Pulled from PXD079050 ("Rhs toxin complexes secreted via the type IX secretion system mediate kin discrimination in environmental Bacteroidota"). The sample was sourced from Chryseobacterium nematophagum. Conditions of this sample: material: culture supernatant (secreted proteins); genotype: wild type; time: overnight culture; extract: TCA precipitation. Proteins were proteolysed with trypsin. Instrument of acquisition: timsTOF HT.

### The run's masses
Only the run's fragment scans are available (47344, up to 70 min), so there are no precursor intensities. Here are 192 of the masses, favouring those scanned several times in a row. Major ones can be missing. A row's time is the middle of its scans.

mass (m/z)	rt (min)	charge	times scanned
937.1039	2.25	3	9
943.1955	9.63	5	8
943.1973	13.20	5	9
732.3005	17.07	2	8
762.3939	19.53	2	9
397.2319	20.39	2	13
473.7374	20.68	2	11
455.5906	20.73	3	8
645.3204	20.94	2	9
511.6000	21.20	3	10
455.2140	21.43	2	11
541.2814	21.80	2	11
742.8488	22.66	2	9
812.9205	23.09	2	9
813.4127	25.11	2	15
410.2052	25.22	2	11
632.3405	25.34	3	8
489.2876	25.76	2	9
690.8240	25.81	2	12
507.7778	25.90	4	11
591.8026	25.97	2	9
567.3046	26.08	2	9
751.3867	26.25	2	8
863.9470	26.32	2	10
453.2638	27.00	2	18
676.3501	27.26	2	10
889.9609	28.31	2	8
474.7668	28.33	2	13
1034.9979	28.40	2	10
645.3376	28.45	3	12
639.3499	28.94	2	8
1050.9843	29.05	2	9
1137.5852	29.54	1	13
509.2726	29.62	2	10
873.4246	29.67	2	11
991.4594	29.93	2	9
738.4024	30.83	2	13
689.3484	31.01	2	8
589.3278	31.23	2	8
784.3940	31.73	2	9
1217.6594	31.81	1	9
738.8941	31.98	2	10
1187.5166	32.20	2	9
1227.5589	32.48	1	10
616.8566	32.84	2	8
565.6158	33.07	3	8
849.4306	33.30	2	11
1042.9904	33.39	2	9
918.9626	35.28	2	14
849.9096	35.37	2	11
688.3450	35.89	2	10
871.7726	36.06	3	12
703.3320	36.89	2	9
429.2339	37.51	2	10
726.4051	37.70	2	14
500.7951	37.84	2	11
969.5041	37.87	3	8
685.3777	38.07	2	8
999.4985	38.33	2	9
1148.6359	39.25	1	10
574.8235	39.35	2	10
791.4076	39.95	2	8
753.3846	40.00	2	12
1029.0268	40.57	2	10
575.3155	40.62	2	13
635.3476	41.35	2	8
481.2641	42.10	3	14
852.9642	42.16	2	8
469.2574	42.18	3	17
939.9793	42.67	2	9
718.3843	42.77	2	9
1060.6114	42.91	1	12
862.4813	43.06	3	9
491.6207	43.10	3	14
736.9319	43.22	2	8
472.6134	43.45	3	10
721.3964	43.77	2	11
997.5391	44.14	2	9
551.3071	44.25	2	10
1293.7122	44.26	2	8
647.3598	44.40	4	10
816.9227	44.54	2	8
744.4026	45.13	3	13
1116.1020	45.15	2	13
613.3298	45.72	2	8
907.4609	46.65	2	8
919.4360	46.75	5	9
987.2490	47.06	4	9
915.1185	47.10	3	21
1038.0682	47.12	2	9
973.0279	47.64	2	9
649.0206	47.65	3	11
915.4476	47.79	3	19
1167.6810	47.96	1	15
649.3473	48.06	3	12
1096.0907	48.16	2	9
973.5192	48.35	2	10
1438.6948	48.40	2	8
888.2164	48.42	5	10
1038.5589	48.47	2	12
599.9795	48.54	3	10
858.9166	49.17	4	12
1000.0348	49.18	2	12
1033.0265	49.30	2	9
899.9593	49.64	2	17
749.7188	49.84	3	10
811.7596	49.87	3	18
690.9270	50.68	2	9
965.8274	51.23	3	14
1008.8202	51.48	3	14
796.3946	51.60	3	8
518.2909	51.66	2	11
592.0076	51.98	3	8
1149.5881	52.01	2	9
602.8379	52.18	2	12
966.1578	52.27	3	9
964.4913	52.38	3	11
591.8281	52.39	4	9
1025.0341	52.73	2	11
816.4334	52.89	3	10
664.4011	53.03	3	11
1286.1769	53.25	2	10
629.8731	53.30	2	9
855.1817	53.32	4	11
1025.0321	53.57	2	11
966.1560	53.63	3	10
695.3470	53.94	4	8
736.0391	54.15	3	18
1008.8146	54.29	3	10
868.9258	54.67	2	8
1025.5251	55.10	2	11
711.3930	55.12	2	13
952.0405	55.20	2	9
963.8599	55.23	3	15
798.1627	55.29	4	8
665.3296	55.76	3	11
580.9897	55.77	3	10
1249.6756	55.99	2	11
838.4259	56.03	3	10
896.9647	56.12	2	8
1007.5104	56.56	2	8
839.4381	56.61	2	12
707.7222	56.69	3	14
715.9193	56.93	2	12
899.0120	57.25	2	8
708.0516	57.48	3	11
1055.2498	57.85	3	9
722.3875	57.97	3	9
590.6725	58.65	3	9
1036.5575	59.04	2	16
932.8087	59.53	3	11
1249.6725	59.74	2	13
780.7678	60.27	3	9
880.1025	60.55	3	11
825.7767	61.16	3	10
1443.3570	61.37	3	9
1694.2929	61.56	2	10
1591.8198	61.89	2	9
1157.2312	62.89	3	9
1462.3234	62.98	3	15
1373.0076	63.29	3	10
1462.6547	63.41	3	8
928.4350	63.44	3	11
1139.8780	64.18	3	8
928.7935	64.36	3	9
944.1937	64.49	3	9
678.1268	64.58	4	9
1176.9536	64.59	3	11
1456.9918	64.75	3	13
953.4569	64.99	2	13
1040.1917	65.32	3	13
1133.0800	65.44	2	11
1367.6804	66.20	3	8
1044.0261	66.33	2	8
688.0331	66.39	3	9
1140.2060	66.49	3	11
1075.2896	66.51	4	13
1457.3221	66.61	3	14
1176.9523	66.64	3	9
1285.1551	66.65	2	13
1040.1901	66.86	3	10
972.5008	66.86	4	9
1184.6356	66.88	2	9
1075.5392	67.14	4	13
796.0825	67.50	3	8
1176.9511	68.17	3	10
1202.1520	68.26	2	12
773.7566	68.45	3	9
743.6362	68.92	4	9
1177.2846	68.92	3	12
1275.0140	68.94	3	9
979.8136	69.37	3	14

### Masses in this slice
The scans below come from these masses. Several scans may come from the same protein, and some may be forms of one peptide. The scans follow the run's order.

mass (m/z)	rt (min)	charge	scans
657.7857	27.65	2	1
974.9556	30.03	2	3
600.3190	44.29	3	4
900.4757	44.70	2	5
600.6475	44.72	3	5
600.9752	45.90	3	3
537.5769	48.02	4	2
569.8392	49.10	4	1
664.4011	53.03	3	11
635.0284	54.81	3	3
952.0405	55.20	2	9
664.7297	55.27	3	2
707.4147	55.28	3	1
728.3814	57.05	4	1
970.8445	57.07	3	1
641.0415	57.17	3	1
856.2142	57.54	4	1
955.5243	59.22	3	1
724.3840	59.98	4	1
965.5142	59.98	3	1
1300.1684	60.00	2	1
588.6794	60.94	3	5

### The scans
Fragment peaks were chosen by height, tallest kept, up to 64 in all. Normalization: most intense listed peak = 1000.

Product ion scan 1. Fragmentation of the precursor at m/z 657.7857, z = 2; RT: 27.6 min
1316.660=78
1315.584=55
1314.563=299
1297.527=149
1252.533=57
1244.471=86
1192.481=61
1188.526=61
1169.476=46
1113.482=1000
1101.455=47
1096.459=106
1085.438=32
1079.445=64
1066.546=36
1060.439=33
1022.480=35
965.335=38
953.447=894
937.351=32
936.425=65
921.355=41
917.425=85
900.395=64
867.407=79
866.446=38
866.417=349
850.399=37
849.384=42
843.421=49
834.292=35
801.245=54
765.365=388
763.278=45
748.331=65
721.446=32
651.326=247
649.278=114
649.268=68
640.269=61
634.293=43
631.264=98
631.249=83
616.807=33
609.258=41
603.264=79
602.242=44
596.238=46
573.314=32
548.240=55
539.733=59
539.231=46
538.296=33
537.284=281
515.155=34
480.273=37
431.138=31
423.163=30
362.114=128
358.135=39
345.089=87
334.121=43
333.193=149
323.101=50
Leading candidate: SNC[+57.0215]STNNGFWK (confidence 99%)
Fragment ions: 1113.48 -> y9, 953.45 -> y8, 765.37 -> y6, 866.42 -> y7, 1314.56 -> precursor, 537.28 -> y4, 651.33 -> y5, 333.19 -> y2, 362.11 -> b3, 1096.46 -> y9-17, 345.09 -> b3-17, 649.27 -> precursor-17^2, 936.43 -> y8-17, 548.24 -> y9-18^2, 334.12 -> a3, 849.38 -> y7-17, 965.34 -> b9-17, 431.14 -> b4-18

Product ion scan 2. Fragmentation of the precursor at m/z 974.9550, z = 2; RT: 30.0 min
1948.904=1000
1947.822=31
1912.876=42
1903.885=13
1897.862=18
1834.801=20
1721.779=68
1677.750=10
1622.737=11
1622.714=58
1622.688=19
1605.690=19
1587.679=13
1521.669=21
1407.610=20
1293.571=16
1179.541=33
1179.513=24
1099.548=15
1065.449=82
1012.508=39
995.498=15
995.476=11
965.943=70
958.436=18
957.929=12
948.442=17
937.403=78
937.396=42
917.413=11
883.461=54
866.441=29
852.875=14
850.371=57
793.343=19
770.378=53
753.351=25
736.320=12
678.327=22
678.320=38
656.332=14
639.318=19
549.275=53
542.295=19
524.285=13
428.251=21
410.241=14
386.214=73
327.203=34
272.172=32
Leading candidate: INVTNNNLESGN[+0.9840]EYNPR (confidence 99%)
Fragment ions: 1948.90 -> precursor, 937.40 -> y8, 386.21 -> y3, 965.94 -> precursor-18^2, 1721.78 -> y15, 1622.71 -> y14, 850.37 -> y7, 883.46 -> b8, 549.28 -> y4, 770.38 -> b7, 1012.51 -> b9, 678.32 -> y5, 327.20 -> b3, 1179.54 -> y10, 272.17 -> y2, 866.44 -> b8-17, 753.35 -> b7-17, 428.25 -> b4, 1521.67 -> y13, 1407.61 -> y12, 793.34 -> y6, 639.32 -> b6-17, 1605.69 -> y14-17, 542.30 -> b5, 1293.57 -> y11, 1099.55 -> b10, 852.88 -> y15-17^2, 410.24 -> b4-18, 656.33 -> b6, 524.29 -> b5-18, 995.48 -> b9-17, 1677.75 -> b15

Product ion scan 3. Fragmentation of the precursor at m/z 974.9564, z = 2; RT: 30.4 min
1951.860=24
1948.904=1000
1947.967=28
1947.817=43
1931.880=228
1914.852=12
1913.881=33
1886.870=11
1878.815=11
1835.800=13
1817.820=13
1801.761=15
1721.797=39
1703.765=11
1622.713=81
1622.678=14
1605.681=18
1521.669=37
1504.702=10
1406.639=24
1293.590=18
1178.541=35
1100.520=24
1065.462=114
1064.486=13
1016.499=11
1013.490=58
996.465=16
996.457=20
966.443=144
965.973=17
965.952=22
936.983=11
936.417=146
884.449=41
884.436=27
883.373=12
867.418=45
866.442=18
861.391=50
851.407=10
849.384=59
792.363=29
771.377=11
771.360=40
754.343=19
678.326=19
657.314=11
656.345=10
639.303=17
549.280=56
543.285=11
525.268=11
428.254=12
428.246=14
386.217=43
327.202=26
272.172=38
Same precursor as scan 2 and at about the same time. A modification may sit on another residue here, which would move the fragments between the two sites. Recurring here: that scan's b4, y2, y3, y4, y5, y13, y14 and y15.
Leading candidate: INVTN[+0.9840]NNLESGNEYNPR (confidence 90%); INVTNNN[+0.9840]LESGNEYNPR (confidence 5%)
Positional isomers that this scan does not fully resolve.
Fragment ions (top candidate): 1948.90 -> precursor, 936.42 -> y8, 966.44 -> precursor-17^2, 1065.46 -> y9, 1622.71 -> y14, 849.38 -> y7, 1013.49 -> b9, 549.28 -> y4, 861.39 -> y15^2, 867.42 -> b8-17, 386.22 -> y3, 884.45 -> b8, 771.36 -> b7, 1721.80 -> y15, 272.17 -> y2, 1521.67 -> y13, 1178.54 -> y10, 792.36 -> y6, 327.20 -> b3, 1406.64 -> y12, 1100.52 -> b10, 965.95 -> precursor-18^2, 754.34 -> b7-17, 678.33 -> y5, 1605.68 -> y14-17, 866.44 -> b8-18, 639.30 -> b6-18, 996.47 -> b9-17, 1817.82 -> y16-18, 1835.80 -> y16, 428.25 -> b4, 525.27 -> b5-18, 657.31 -> b6, 543.29 -> b5, 1703.77 -> y15-18

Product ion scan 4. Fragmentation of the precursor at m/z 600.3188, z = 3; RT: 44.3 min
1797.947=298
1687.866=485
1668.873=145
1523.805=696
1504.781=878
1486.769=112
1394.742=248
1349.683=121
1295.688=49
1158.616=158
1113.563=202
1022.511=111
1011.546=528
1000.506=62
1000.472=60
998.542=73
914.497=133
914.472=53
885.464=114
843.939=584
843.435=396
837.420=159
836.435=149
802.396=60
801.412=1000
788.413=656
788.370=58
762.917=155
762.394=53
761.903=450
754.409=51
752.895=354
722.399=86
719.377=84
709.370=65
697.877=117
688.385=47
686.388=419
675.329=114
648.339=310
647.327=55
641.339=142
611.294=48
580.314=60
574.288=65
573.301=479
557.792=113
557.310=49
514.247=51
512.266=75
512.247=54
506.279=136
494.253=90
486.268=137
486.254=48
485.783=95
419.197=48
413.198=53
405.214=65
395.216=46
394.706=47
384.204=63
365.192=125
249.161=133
Leading candidate: IYQVHFPIDISNQPK (confidence 99%)
Fragment ions: 801.41 -> y7, 1504.78 -> y13-18, 788.41 -> b6, 843.94 -> y14^2 M+1, 1011.55 -> y9, 573.30 -> y5, 761.90 -> y13^2, 686.39 -> y6, 843.44 -> y14^2, 752.90 -> y13-18^2, 648.34 -> y11^2, 1394.74 -> y12, 1113.56 -> b9, 1158.62 -> y10, 641.34 -> b5, 486.27 -> y4, 506.28 -> y9^2, 249.16 -> a2, 914.50 -> y8, 365.19 -> internal QVH, 697.88 -> y12^2, 885.46 -> b7, 512.27 -> internal QVHF, 998.54 -> b8, 405.21 -> b3, 384.20 -> internal VHF, 1295.69 -> y11, 394.71 -> b6^2

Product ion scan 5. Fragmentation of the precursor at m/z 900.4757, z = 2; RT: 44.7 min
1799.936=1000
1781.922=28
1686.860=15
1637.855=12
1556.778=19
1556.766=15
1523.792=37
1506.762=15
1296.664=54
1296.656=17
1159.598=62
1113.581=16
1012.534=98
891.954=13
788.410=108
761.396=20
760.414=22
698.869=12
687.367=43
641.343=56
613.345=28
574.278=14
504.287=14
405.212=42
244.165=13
Against scan 4, this peptide measures about 1.00 Da heavier. The peaks in common include that scan's b3, b5, b6 and b9. Moved by the same mass: that scan's y9 to 1012.53, y10 to 1159.60.
Leading candidate: IYQVHFPIDISNQ[+0.9840]PK (confidence 70%); IYQVHFPIDISN[+0.9840]QPK (confidence 30%)
Positional isomers that this scan does not fully resolve.
Fragment ions (top candidate): 1799.94 -> precursor, 788.41 -> b6, 1012.53 -> y9, 1159.60 -> y10, 641.34 -> b5, 1296.66 -> b11-17, 687.37 -> y6, 405.21 -> b3, 1523.79 -> y13, 613.35 -> a5, 760.41 -> a6, 1556.78 -> b13, 1296.66 -> y11, 1113.58 -> b9, 1686.86 -> y14, 1506.76 -> y13-17, 574.28 -> y5, 504.29 -> b4, 244.17 -> y2, 891.95 -> precursor-17^2

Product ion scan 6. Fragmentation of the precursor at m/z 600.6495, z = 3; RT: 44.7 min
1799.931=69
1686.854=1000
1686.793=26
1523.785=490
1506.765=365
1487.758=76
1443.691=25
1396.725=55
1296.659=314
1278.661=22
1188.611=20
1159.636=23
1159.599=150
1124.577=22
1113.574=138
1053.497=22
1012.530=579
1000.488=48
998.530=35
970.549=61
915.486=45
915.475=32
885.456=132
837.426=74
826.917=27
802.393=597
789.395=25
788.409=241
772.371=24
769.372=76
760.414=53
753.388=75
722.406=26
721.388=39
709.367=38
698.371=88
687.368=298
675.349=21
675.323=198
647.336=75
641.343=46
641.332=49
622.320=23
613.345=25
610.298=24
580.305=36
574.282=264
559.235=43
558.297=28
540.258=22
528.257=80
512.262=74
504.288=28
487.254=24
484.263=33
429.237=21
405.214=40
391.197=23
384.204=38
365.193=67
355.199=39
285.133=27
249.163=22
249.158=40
Against scan 4, this peptide measures about 0.99 Da heavier. The peaks in common include scan 4's b3, b5, b6, b7 and b9. Shifted by that mass: scan 4's y4 to 487.25, y5 to 574.28, y6 to 687.37, y7 to 802.39, y8 to 915.48.
Leading candidate: IYQVHFPIDISNQ[+0.9840]PK (confidence 50%); IYQVHFPIDISN[+0.9840]QPK (confidence 45%)
Positional isomers that this scan does not fully resolve.
Fragment ions (top candidate): 1686.85 -> y14, 802.39 -> y7, 1012.53 -> y9, 1523.79 -> y13, 1506.77 -> y13-17, 1296.66 -> y11, 687.37 -> y6, 574.28 -> y5, 788.41 -> b6, 1159.60 -> y10, 1113.57 -> b9, 885.46 -> b7, 698.37 -> y12^2, 528.26 -> internal YQVH, 753.39 -> y13-18^2, 512.26 -> internal QVHF, 1799.93 -> precursor, 365.19 -> internal QVH, 760.41 -> a6, 641.34 -> b5, 249.16 -> a2, 405.21 -> b3, 355.20 -> y3-18, 384.20 -> internal VHF, 580.31 -> y10^2, 915.48 -> y8, 504.29 -> b4, 285.13 -> internal HF, 613.35 -> a5, 487.25 -> y4, 391.20 -> internal YQV, 1278.66 -> y11-18, 429.24 -> internal IDIS

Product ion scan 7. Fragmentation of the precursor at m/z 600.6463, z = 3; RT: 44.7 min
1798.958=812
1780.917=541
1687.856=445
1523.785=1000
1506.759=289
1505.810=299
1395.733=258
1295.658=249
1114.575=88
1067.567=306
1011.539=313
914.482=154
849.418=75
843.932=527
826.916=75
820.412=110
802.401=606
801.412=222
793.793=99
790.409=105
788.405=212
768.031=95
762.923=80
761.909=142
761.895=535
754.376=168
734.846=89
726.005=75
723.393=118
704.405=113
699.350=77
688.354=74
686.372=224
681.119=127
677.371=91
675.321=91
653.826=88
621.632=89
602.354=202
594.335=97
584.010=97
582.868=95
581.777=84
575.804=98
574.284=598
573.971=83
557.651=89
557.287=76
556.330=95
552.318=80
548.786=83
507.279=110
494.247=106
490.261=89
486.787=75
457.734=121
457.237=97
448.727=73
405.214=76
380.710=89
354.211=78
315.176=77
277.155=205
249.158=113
Leading candidate: IYQVHFPIDISNQPK as its M+1 isotope (confidence 80%); anything else (confidence 20%)
Fragment ions: 1011.54 -> y9, 1295.66 -> y11, 686.37 -> y6, 801.41 -> y7, 788.41 -> b6, 277.16 -> b2, 914.48 -> y8, 761.91 -> y13^2, 249.16 -> a2, 548.79 -> b9-17^2, 354.21 -> y3-18, 405.21 -> b3, 557.29 -> b9^2, 826.92 -> b14^2

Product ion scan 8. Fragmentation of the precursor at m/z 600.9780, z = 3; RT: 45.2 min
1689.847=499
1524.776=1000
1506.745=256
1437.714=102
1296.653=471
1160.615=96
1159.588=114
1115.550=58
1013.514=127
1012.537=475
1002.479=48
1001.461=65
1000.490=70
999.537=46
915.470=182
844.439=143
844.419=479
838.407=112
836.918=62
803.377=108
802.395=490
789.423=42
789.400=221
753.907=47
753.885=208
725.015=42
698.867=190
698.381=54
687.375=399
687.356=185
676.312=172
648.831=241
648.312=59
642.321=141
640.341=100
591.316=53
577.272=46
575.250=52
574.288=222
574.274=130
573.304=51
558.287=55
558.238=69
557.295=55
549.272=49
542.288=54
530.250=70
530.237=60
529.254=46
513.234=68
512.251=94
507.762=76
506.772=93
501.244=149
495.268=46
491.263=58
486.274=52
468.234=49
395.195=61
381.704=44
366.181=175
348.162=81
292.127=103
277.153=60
Leading candidate: IYQ[+0.9840]VHFPIDISNQ[+0.9840]PK (confidence 50%); IYQ[+0.9840]VHFPIDISN[+0.9840]QPK (confidence 40%)
Positional isomers that this scan does not fully resolve.
Fragment ions (top candidate): 1524.78 -> y13, 802.40 -> y7, 844.42 -> y14^2, 1012.54 -> y9, 1296.65 -> y11, 687.38 -> y6, 1506.75 -> y13-18, 648.83 -> y11^2, 574.29 -> y5, 789.40 -> b6, 753.89 -> y13-18^2, 915.47 -> y8, 642.32 -> b5, 1159.59 -> y10, 506.77 -> y9^2, 395.20 -> b6^2, 277.15 -> b2, 491.26 -> b8-18^2, 698.38 -> y12^2, 549.27 -> b9-17^2, 495.27 -> internal HFPI, 999.54 -> b8

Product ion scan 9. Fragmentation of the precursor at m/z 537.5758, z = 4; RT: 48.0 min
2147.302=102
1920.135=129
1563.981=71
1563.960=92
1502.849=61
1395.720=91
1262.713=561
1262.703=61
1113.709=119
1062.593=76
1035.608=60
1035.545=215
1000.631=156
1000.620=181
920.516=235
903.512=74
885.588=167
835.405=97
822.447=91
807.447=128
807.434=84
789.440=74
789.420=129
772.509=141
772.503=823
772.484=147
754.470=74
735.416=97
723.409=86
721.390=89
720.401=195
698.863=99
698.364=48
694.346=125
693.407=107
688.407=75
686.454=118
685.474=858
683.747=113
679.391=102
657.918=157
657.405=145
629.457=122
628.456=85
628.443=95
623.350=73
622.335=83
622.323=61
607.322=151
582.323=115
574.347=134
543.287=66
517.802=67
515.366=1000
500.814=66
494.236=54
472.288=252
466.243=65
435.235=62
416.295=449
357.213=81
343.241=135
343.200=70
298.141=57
Leading candidate: VKDIQHISILDLSGIVIKR (confidence 99%)
Fragment ions: 515.37 -> y4, 685.47 -> y6, 772.50 -> y7, 1262.71 -> b11, 416.30 -> y3, 1000.62 -> y9, 885.59 -> y8, 657.41 -> y12^2, 343.24 -> y6^2, 574.35 -> b10^2, 1920.14 -> y17, 1113.71 -> y10, 693.41 -> a6, 2147.30 -> precursor, 679.39 -> b12-18^2, 1563.96 -> y14, 721.39 -> b6, 723.41 -> b13-17^2, 628.46 -> y5, 357.21 -> internal KDI, 688.41 -> b12^2, 903.51 -> b8-18, 623.35 -> b11-17^2, 343.20 -> b3, 517.80 -> b9^2, 500.81 -> y9^2, 466.24 -> internal QHIS, 1502.85 -> b14-17, 494.24 -> internal DIQH

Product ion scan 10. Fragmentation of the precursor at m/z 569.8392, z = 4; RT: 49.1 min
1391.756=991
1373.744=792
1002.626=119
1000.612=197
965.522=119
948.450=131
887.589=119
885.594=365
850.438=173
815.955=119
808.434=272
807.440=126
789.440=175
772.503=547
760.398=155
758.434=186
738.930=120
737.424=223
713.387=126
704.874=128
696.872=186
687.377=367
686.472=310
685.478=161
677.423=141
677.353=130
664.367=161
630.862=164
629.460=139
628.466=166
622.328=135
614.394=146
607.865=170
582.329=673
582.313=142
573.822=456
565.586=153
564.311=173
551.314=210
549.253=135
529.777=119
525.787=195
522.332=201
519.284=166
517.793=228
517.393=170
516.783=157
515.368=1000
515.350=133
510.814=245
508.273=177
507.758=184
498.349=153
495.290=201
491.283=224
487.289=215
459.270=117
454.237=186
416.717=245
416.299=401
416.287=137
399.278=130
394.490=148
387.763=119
Against scan 9, the neutral mass is about 129.05 Da heavier. The peaks in common include that scan's y3, y4, y6, y7, y8 and y9. Shifted by that mass, divided by the ion's charge: scan 9's b6 to 850.44 (b7 here), b9^2 to 582.33 (b10^2 here), b11 to 1391.76 (b12 here).
Leading candidate: EVKDIQHISILDLSGIVIKR (confidence 99%)
Fragment ions: 515.37 -> y4, 1391.76 -> b12, 1373.74 -> b12-18, 582.33 -> b10^2, 772.50 -> y7, 573.82 -> b10-17^2, 416.30 -> y3, 687.38 -> b12-18^2, 885.59 -> y8, 416.72 -> b7-18^2, 1000.61 -> y9, 525.79 -> b9^2, 454.24 -> b4-18, 850.44 -> b7, 685.48 -> y6, 516.78 -> b9-18^2, 498.35 -> y4-17, 565.59 -> precursor-17^4, 399.28 -> y3-17, 713.39 -> b6, 815.96 -> b15-18^2

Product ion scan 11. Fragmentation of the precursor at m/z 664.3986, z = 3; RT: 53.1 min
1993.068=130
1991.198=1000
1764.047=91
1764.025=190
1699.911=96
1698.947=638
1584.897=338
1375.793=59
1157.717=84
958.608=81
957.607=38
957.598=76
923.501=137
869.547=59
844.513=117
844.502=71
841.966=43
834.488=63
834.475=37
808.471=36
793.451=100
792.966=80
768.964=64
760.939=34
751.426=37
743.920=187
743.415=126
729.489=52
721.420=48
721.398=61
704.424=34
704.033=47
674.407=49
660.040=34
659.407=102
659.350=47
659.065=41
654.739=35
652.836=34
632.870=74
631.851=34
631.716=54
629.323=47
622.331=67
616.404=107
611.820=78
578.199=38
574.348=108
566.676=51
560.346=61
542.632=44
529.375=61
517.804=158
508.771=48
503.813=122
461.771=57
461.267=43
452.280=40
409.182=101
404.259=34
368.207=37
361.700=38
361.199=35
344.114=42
Against scan 9, this peptide measures about 156.10 Da lighter. The peaks in common include that scan's b6, b9^2 and b10^2. Shifted by that mass: that scan's y6 to 529.38 (y5 here), y7 to 616.40 (y6 here), y8 to 729.49 (y7 here), y9 to 844.51 (y8 here), y10 to 957.60 (y9 here).
Leading candidate: VKDIQHISILDLSGIVIK (confidence 99%)
Fragment ions: 1991.20 -> precursor, 1764.03 -> y16, 517.80 -> b9^2, 844.51 -> y8, 574.35 -> b10^2, 616.40 -> y6, 1157.72 -> y11, 958.61 -> y9 M+1, 957.60 -> y9, 834.49 -> b7, 529.38 -> y5, 721.40 -> b6, 1375.79 -> b12, 729.49 -> y7, 461.27 -> b8^2, 751.43 -> b14-18^2, 808.47 -> b15-17^2, 361.20 -> b6^2, 704.42 -> y13^2, 631.85 -> b11^2
Likely co-fragmented peptide: FFNVTNTGDKPLVLSNVK/3 at m/z 665.03, with 659.41 -> y6, 869.55 -> y8, 1584.90 -> y15, 1698.95 -> y16

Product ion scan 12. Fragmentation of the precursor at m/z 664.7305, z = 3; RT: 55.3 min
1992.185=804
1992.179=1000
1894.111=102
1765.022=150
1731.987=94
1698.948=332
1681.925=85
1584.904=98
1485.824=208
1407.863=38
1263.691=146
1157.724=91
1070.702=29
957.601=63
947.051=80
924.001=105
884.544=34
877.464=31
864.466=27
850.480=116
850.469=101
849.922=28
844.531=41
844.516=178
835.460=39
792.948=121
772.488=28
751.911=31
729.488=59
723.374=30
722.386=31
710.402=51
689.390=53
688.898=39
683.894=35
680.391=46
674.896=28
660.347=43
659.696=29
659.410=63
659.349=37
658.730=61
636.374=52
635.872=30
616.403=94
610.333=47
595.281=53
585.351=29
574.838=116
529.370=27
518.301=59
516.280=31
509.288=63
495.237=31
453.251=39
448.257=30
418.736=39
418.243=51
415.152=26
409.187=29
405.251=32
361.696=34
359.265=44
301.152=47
Relative to scan 11, the neutral mass is about 1.00 Da heavier. The peaks in common include that scan's y5, y6, y7, y8, y9 and y11. Moved by the same mass, divided by the ion's charge: scan 11's b6 to 722.39, b6^2 to 361.70, b9^2 to 518.30, b10^2 to 574.84, y16 to 1765.02.
Leading candidate: VKDIQ[+0.9840]HISILDLSGIVIK (confidence 95%)
Fragment ions: 1992.18 -> precursor, 844.52 -> y8, 1765.02 -> y16, 1263.69 -> b11, 574.84 -> b10^2, 616.40 -> y6, 1157.72 -> y11, 947.05 -> y17^2, 957.60 -> y9, 509.29 -> b9-18^2, 658.73 -> precursor-18^3, 518.30 -> b9^2, 729.49 -> y7, 418.24 -> b7^2, 680.39 -> b12-17^2, 359.27 -> y3, 688.90 -> b12^2, 835.46 -> b7, 1407.86 -> y13, 361.70 -> b6^2, 722.39 -> b6, 751.91 -> b14-18^2, 1070.70 -> y10, 529.37 -> y5

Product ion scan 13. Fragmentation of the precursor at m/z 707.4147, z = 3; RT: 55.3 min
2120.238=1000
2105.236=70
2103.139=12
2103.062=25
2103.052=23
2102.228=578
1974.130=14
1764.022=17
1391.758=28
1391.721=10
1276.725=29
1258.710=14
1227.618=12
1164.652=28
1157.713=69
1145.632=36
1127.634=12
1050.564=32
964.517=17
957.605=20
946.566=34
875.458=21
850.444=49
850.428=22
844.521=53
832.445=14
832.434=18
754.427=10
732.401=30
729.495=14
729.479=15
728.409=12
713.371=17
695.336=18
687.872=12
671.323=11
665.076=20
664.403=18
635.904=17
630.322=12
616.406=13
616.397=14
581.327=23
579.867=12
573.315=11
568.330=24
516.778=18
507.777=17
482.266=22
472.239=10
Against scan 11, this peptide measures about 129.05 Da heavier. The peaks in common include that scan's y6, y7, y8, y9, y11 and y16. Shifted by that mass: that scan's b6 to 850.44 (b7 here).
Leading candidate: EVKDIQHISILDLSGIVIK (confidence 99%)
Fragment ions: 2120.24 -> precursor, 1157.71 -> y11, 844.52 -> y8, 850.44 -> b7, 1145.63 -> b10-18, 946.57 -> y17^2, 1050.56 -> b9, 1276.73 -> b11, 1391.76 -> b12, 482.27 -> b8^2, 957.61 -> y9, 664.40 -> y18^3, 516.78 -> b9-18^2, 832.43 -> b7-18, 635.90 -> y12^2, 713.37 -> b6, 1764.02 -> y16, 729.48 -> y7, 1258.71 -> b11-18, 1974.13 -> b18, 616.41 -> y6, 687.87 -> b12-17^2, 573.32 -> b10-18^2, 472.24 -> b4

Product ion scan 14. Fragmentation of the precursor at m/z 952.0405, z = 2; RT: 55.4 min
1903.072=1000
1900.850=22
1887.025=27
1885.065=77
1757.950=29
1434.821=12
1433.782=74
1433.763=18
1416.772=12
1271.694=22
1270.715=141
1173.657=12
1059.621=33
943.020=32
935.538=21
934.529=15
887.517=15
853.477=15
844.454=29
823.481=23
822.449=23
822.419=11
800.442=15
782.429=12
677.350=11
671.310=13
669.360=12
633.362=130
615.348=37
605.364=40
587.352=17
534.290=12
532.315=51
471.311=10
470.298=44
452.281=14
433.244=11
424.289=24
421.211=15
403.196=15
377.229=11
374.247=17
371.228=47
Leading candidate: EKLVYPNPFTNILNIK (confidence 99%)
Fragment ions: 1903.07 -> precursor, 1270.72 -> y11, 633.36 -> b5, 1433.78 -> y12, 371.23 -> b3, 470.30 -> b4, 605.36 -> a5, 615.35 -> b5-18, 1059.62 -> y9, 943.02 -> precursor-18^2, 844.45 -> b7, 823.48 -> y14^2, 822.45 -> b14^2, 887.52 -> y15^2, 452.28 -> b4-18, 1416.77 -> b12, 1173.66 -> y10

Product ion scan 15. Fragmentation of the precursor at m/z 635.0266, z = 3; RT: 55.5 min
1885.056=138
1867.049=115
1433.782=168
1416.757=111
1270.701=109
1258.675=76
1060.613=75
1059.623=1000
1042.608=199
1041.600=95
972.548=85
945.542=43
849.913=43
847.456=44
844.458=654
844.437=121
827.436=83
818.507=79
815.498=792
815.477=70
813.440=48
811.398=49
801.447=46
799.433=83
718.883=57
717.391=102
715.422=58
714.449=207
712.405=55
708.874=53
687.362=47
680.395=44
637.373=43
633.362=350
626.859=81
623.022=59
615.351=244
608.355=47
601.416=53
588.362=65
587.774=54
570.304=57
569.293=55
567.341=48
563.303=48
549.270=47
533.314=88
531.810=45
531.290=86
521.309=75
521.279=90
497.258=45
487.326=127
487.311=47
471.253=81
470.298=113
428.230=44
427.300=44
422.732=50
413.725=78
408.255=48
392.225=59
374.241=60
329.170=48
The same neutral mass as scan 14, in a different charge state and at about the same time. The peaks in common include that scan's b4, b5, b7, b12, y9, y11 and y12.
Leading candidate: EKLVYPNPFTNILNIK (confidence 99%)
Fragment ions: 1059.62 -> y9, 815.50 -> y7, 844.46 -> b7, 633.36 -> b5, 615.35 -> b5-18, 714.45 -> y6, 1042.61 -> y9-17, 1433.78 -> y12, 487.33 -> y4, 470.30 -> b4, 1416.76 -> b12, 1270.70 -> y11, 717.39 -> y12^2, 1041.60 -> y9-18, 827.44 -> b7-17, 626.86 -> y11-18^2, 471.25 -> b8^2, 413.73 -> b7-18^2, 521.31 -> y9-18^2, 374.24 -> y3, 712.41 -> b6-18, 708.87 -> b12^2, 422.73 -> b7^2, 408.26 -> y7^2, 813.44 -> b14-18^2, 945.54 -> y8-17

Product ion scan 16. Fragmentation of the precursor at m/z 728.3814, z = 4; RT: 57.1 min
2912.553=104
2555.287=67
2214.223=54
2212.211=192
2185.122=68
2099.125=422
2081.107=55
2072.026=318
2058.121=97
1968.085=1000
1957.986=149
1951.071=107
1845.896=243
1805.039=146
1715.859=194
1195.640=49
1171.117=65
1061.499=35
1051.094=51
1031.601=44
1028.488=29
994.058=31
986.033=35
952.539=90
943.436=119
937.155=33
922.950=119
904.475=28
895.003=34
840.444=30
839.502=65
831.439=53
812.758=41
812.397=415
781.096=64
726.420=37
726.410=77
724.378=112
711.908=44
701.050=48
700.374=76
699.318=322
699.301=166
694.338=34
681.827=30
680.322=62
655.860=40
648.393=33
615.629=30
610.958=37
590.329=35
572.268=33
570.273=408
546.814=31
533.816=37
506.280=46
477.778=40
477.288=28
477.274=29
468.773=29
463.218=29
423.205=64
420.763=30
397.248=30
Leading candidate: IKNPSSVLNLEDLKPGVYMLEFTM[+15.9949]R (confidence 99%)
Fragment ions: 1968.09 -> b18, 2099.13 -> b19, 812.40 -> y6, 570.27 -> y4, 699.32 -> y5, 2072.03 -> y17, 1715.86 -> y14, 2212.21 -> b20, 1957.99 -> y16, 1805.04 -> b17, 922.95 -> y15^2, 943.44 -> y7, 1951.07 -> b18-17, 726.41 -> b7, 700.37 -> b19^3, 2185.12 -> y18, 2555.29 -> y22, 839.50 -> b8, 1171.12 -> b21^2, 781.10 -> b21^3, 423.21 -> y3, 680.32 -> y11^2, 2081.11 -> b19-18, 655.86 -> b12^2, 533.82 -> b10^2, 615.63 -> y15^3, 477.27 -> b9^2, 463.22 -> y7-18^2

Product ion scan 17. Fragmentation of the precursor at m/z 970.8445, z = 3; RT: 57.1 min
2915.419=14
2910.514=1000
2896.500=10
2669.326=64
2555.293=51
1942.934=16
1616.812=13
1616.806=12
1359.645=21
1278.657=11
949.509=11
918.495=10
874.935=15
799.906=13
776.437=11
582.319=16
Leading candidate: IKNPSSVLNLEDLKPGVYM[+15.9949]LEFTMR (confidence 40%); IKNPSSVLNLEDLKPGVYMLEFTM[+15.9949]R (confidence 20%); anything else (confidence 40%)
Positional isomers that this scan does not fully resolve.
Fragment ions (top candidate): 2910.51 -> precursor, 2669.33 -> y23, 2555.29 -> y22, 1359.65 -> y11, 776.44 -> b14^2, 949.51 -> precursor-64^3

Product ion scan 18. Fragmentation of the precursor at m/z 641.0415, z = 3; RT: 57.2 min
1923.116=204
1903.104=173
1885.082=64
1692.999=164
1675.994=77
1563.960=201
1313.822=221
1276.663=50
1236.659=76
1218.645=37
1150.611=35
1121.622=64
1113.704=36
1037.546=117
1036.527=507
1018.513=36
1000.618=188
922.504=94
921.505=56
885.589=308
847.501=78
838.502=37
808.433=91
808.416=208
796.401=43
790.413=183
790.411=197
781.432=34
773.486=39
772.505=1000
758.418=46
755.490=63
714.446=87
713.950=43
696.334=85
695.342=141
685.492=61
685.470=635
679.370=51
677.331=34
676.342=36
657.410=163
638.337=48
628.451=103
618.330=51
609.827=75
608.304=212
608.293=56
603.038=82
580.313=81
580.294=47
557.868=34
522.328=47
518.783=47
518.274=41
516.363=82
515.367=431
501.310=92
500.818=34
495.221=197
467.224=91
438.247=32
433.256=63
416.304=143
Relative to scan 9, the neutral mass is about 226.17 Da lighter. Recurring here: scan 9's y6, y7, y8, y9, y9^2, y10, y12^2 and y14. Shifted by that mass: scan 9's b6 to 495.22 (b4 here), b11 to 1036.53 (b9 here).
Leading candidate: DIQ[+0.9840]HISILDLSGIVIKR (confidence 95%)
Fragment ions: 772.51 -> y7, 685.47 -> y6, 1036.53 -> b9, 515.37 -> y4, 885.59 -> y8, 1313.82 -> y12, 608.30 -> b5, 808.42 -> b7, 1563.96 -> y14, 790.41 -> b7-18, 495.22 -> b4, 1000.62 -> y9, 1693.00 -> y15, 657.41 -> y12^2, 416.30 -> y3, 695.34 -> b6, 628.45 -> y5, 467.22 -> a4, 580.31 -> a5, 1675.99 -> y15-17, 1236.66 -> b11, 609.83 -> b11-18^2, 755.49 -> y7-17, 921.51 -> b8, 1276.66 -> b12-17, 638.34 -> b12-18^2, 713.95 -> y13^2, 773.49 -> y14-18^2, 838.50 -> y15-17^2, 1218.65 -> b11-18, 1113.70 -> y10, 1018.51 -> b9-18, 500.82 -> y9^2, 677.33 -> b6-18

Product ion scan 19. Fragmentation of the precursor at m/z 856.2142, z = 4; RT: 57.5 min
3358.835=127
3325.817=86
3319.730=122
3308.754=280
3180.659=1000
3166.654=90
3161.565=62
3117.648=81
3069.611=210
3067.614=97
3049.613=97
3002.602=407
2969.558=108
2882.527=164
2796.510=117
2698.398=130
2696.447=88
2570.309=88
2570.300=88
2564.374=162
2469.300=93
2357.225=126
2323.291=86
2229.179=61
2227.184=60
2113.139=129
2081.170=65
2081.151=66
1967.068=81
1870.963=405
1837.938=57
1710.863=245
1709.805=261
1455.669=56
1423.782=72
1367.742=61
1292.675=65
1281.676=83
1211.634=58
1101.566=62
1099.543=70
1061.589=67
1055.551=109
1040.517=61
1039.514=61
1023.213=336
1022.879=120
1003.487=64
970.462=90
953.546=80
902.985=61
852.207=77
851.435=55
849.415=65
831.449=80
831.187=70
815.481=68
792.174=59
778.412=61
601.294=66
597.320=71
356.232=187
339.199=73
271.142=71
Leading candidate: IKNPSSVLNLEDLKPGVYLLEFTM[+15.9949]KDNSLK (confidence 90%)
Fragment ions: 3180.66 -> y28, 3002.60 -> y27-64, 1870.96 -> y16, 1023.21 -> y27^3 M+1, 3308.75 -> y29, 356.23 -> b3, 2882.53 -> y25, 1022.88 -> y27^3, 2969.56 -> y26, 3049.61 -> y27-17, 2469.30 -> y21, 2696.45 -> y23, 2323.29 -> b21, 953.55 -> b9, 339.20 -> b3-17, 1423.78 -> b13, 1099.54 -> y9, 1292.68 -> b12-18, 2081.17 -> b19, 2227.18 -> y19, 851.44 -> y7

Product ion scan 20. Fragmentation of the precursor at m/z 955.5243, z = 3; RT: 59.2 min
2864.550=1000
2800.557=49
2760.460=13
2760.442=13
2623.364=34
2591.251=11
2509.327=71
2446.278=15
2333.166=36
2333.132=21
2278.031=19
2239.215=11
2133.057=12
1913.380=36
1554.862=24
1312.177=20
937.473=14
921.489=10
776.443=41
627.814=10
Leading candidate: IKNPSSVLNLEDLKPGVYLLEFTM[+15.9949]K (confidence 60%); anything else (confidence 40%)
Fragment ions: 2864.55 -> precursor, 2509.33 -> y22, 776.44 -> b14^2, 2623.36 -> y23, 1554.86 -> y13, 1312.18 -> y23^2

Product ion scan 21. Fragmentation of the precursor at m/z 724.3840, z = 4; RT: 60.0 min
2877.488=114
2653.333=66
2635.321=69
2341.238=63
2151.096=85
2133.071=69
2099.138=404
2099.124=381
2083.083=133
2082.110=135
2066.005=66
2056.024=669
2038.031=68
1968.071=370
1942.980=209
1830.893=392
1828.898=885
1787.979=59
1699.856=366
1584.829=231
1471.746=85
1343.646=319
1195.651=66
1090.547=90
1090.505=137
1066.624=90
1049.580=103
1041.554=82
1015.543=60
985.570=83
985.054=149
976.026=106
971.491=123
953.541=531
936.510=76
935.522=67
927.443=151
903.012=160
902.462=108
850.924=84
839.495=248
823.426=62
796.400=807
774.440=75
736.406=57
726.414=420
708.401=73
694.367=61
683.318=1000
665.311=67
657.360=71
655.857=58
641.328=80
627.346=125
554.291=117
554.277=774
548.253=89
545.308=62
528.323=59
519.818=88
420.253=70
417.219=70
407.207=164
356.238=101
Compared with scan 16, this peptide measures about 15.99 Da lighter. The peaks in common include scan 16's b7, b8, b12^2, b18 and b19. Shifted by that mass: scan 16's y3 to 407.21, y4 to 554.28, y5 to 683.32, y6 to 796.40, y7 to 927.44.
Leading candidate: IKNPSSVLNLEDLKPGVYMLEFTMR (confidence 99%)
Fragment ions: 683.32 -> y5, 1828.90 -> y15, 796.40 -> y6, 554.28 -> y4, 2056.02 -> y17, 953.54 -> b9, 726.41 -> b7, 2099.12 -> b19, 1968.07 -> b18, 1699.86 -> y14, 1343.65 -> y11, 839.50 -> b8, 1584.83 -> y13, 407.21 -> y3, 903.01 -> b17^2, 927.44 -> y7, 1090.51 -> y8, 2082.11 -> b19-17, 627.35 -> b6, 971.49 -> y16^2, 976.03 -> b18-17^2, 1066.62 -> b10, 548.25 -> internal PGVYM, 1471.75 -> y12, 2151.10 -> y18-18, 1041.55 -> b19-17^2, 936.51 -> b9-17, 708.40 -> b7-18, 420.25 -> b8^2, 2635.32 -> y23-18, 2038.03 -> y17-18, 665.31 -> y5-18, 935.52 -> b9-18, 2653.33 -> y23, 2341.24 -> b21, 1787.98 -> b17-17, 655.86 -> b12^2

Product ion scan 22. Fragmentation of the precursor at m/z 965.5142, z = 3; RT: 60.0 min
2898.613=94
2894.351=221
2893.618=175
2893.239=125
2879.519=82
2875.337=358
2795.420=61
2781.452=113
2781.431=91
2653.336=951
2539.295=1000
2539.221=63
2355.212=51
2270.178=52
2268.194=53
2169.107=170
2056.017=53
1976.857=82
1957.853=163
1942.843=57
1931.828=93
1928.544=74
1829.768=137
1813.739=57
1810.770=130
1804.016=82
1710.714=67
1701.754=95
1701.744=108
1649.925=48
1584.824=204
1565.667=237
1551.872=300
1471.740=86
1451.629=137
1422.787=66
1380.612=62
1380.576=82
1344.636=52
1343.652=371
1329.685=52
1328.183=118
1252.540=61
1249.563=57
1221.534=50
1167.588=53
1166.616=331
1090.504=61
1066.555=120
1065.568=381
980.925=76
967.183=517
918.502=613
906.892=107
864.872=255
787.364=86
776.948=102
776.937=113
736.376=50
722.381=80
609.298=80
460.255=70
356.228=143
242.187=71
The same neutral mass as scan 21, at another charge and at about the same time. The peaks in common include that scan's y8, y11, y12, y13, y17 and y23.
Leading candidate: IKNPSSVLNLEDLKPGVYMLEFTMR (confidence 90%)
Fragment ions: 2539.30 -> y22, 2653.34 -> y23, 1343.65 -> y11, 1551.87 -> b14, 1584.82 -> y13, 2169.11 -> y18, 356.23 -> b3, 2781.43 -> y24, 1471.74 -> y12, 242.19 -> b2, 1090.50 -> y8, 2056.02 -> y17, 2268.19 -> y19, 2355.21 -> y20, 736.38 -> y12^2
Likely co-fragmented peptide: KNNGVC[+57.0215]IMDFAEANYTFPVINSNFK/3 at m/z 965.12, with 609.30 -> y5, 722.38 -> y6, 918.50 -> y8, 1065.57 -> y9, 1166.62 -> y10, 1329.69 -> y11

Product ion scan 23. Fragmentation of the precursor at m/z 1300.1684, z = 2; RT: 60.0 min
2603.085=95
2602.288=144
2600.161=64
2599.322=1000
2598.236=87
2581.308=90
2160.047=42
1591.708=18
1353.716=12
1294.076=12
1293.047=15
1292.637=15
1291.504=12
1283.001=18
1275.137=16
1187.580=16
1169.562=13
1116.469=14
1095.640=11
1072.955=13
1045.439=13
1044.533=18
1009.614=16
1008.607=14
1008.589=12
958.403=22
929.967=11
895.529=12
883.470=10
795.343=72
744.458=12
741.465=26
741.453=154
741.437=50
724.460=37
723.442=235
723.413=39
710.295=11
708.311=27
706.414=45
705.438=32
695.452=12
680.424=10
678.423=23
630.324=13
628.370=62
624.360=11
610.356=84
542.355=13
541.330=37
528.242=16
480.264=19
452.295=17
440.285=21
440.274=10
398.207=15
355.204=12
Leading candidate: IINVTSIPGLSFQLASYSSNNSMR (confidence 99%)
Fragment ions: 2599.32 -> precursor, 723.44 -> b7-18, 741.45 -> b7, 610.36 -> b6-18, 795.34 -> y7, 628.37 -> b6, 2160.05 -> y20, 541.33 -> b5, 708.31 -> y6, 958.40 -> y8, 440.29 -> b4, 1591.71 -> y14, 1009.61 -> b10 M+1, 1008.61 -> b10, 1116.47 -> y10, 630.32 -> internal PGLSFQ, 1045.44 -> y9, 1353.72 -> b13-17, 895.53 -> b9, 1095.64 -> b11

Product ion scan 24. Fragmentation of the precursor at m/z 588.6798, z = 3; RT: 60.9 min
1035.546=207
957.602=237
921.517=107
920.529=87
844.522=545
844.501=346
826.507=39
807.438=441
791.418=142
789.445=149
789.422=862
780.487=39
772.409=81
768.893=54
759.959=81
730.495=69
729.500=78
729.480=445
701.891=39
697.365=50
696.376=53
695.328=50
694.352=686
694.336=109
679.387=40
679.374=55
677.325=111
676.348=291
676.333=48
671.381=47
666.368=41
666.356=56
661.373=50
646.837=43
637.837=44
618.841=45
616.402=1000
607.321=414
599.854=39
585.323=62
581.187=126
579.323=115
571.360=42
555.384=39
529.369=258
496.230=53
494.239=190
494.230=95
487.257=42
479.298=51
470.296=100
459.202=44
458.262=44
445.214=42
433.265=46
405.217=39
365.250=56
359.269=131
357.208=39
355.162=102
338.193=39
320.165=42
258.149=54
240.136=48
Relative to scan 11, this peptide measures about 227.16 Da lighter. The peaks in common include scan 11's y5, y6, y7, y8 and y9. Moved by the same mass: scan 11's b6 to 494.24 (b4 here), b7 to 607.32 (b5 here).
Leading candidate: DIQHISILDLSGIVIK (confidence 99%)
Fragment ions: 616.40 -> y6, 789.42 -> b7-18, 694.35 -> b6, 844.52 -> y8, 729.48 -> y7, 807.44 -> b7, 607.32 -> b5, 676.35 -> b6-18, 529.37 -> y5, 957.60 -> y9, 1035.55 -> b9, 494.24 -> b4, 359.27 -> y3, 579.32 -> a5, 677.33 -> b6-17, 470.30 -> y9-18^2, 920.53 -> b8, 759.96 -> y14-17^2, 365.25 -> y7^2, 666.36 -> a6, 479.30 -> y9^2, 637.84 -> b12-18^2, 646.84 -> b12^2, 826.51 -> y8-18

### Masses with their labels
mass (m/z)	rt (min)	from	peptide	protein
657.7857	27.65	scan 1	SNC[+57.0215]STNNGFWK	T9SS C-terminal target domain-containing protein (A0A3M7LGH3)
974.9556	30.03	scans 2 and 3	INVTNNNLESGN[+0.9840]EYNPR	T9SS C-terminal target domain-containing protein (A0A3M7LGH3)
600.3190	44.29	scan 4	IYQVHFPIDISNQPK	T9SS C-terminal target domain-containing protein (A0A3M7LGH3)
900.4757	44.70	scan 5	IYQVHFPIDISNQ[+0.9840]PK (site uncertain)	T9SS C-terminal target domain-containing protein (A0A3M7LGH3)
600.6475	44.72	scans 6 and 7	IYQVHFPIDISNQPK as its M+1 isotope (uncertain)	T9SS C-terminal target domain-containing protein (A0A3M7LGH3), if the peptide is right
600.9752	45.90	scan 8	IYQ[+0.9840]VHFPIDISNQ[+0.9840]PK (site uncertain)	T9SS C-terminal target domain-containing protein (A0A3M7LGH3)
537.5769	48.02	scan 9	VKDIQHISILDLSGIVIKR	T9SS C-terminal target domain-containing protein (A0A3M7LGH3)
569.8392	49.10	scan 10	EVKDIQHISILDLSGIVIKR	T9SS C-terminal target domain-containing protein (A0A3M7LGH3)
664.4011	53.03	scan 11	VKDIQHISILDLSGIVIK	T9SS C-terminal target domain-containing protein (A0A3M7LGH3)
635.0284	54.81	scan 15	EKLVYPNPFTNILNIK	T9SS C-terminal target domain-containing protein (A0A3M7LGH3)
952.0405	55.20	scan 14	EKLVYPNPFTNILNIK	T9SS C-terminal target domain-containing protein (A0A3M7LGH3)
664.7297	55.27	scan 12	VKDIQ[+0.9840]HISILDLSGIVIK	T9SS C-terminal target domain-containing protein (A0A3M7LGH3)
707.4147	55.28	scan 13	EVKDIQHISILDLSGIVIK	T9SS C-terminal target domain-containing protein (A0A3M7LGH3)
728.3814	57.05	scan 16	IKNPSSVLNLEDLKPGVYMLEFTM[+15.9949]R	a variant or close relative of T9SS C-terminal target domain-containing protein (A0A3M7LGH3)
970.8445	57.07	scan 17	IKNPSSVLNLEDLKPGVYM[+15.9949]LEFTMR (only a guess)	a variant or close relative of T9SS C-terminal target domain-containing protein (A0A3M7LGH3), if the peptide is right
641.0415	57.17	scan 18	DIQ[+0.9840]HISILDLSGIVIKR	T9SS C-terminal target domain-containing protein (A0A3M7LGH3)
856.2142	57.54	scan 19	IKNPSSVLNLEDLKPGVYLLEFTM[+15.9949]KDNSLK	T9SS C-terminal target domain-containing protein (A0A3M7LGH3)
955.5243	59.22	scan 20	IKNPSSVLNLEDLKPGVYLLEFTM[+15.9949]K (uncertain)	T9SS C-terminal target domain-containing protein (A0A3M7LGH3), if the peptide is right
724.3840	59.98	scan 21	IKNPSSVLNLEDLKPGVYMLEFTMR	a variant or close relative of T9SS C-terminal target domain-containing protein (A0A3M7LGH3)
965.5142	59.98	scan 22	IKNPSSVLNLEDLKPGVYMLEFTMR	a variant or close relative of T9SS C-terminal target domain-containing protein (A0A3M7LGH3)
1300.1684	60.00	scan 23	IINVTSIPGLSFQLASYSSNNSMR	a variant or close relative of T9SS C-terminal target domain-containing protein (A0A3M7LGH3)
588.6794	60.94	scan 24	DIQHISILDLSGIVIK	T9SS C-terminal target domain-containing protein (A0A3M7LGH3)

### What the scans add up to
- Scans 1, 2, 3, 4, 5, 6, 8, 9, 10, 11, 12, 13, 14, 15, 16, 18, 19, 21, 22, 23 and 24: 13 peptides of T9SS C-terminal target domain-containing protein (D1632_04245, A0A3M7LGH3) or of its close relatives. Scans 7, 17 and 20 may belong here too.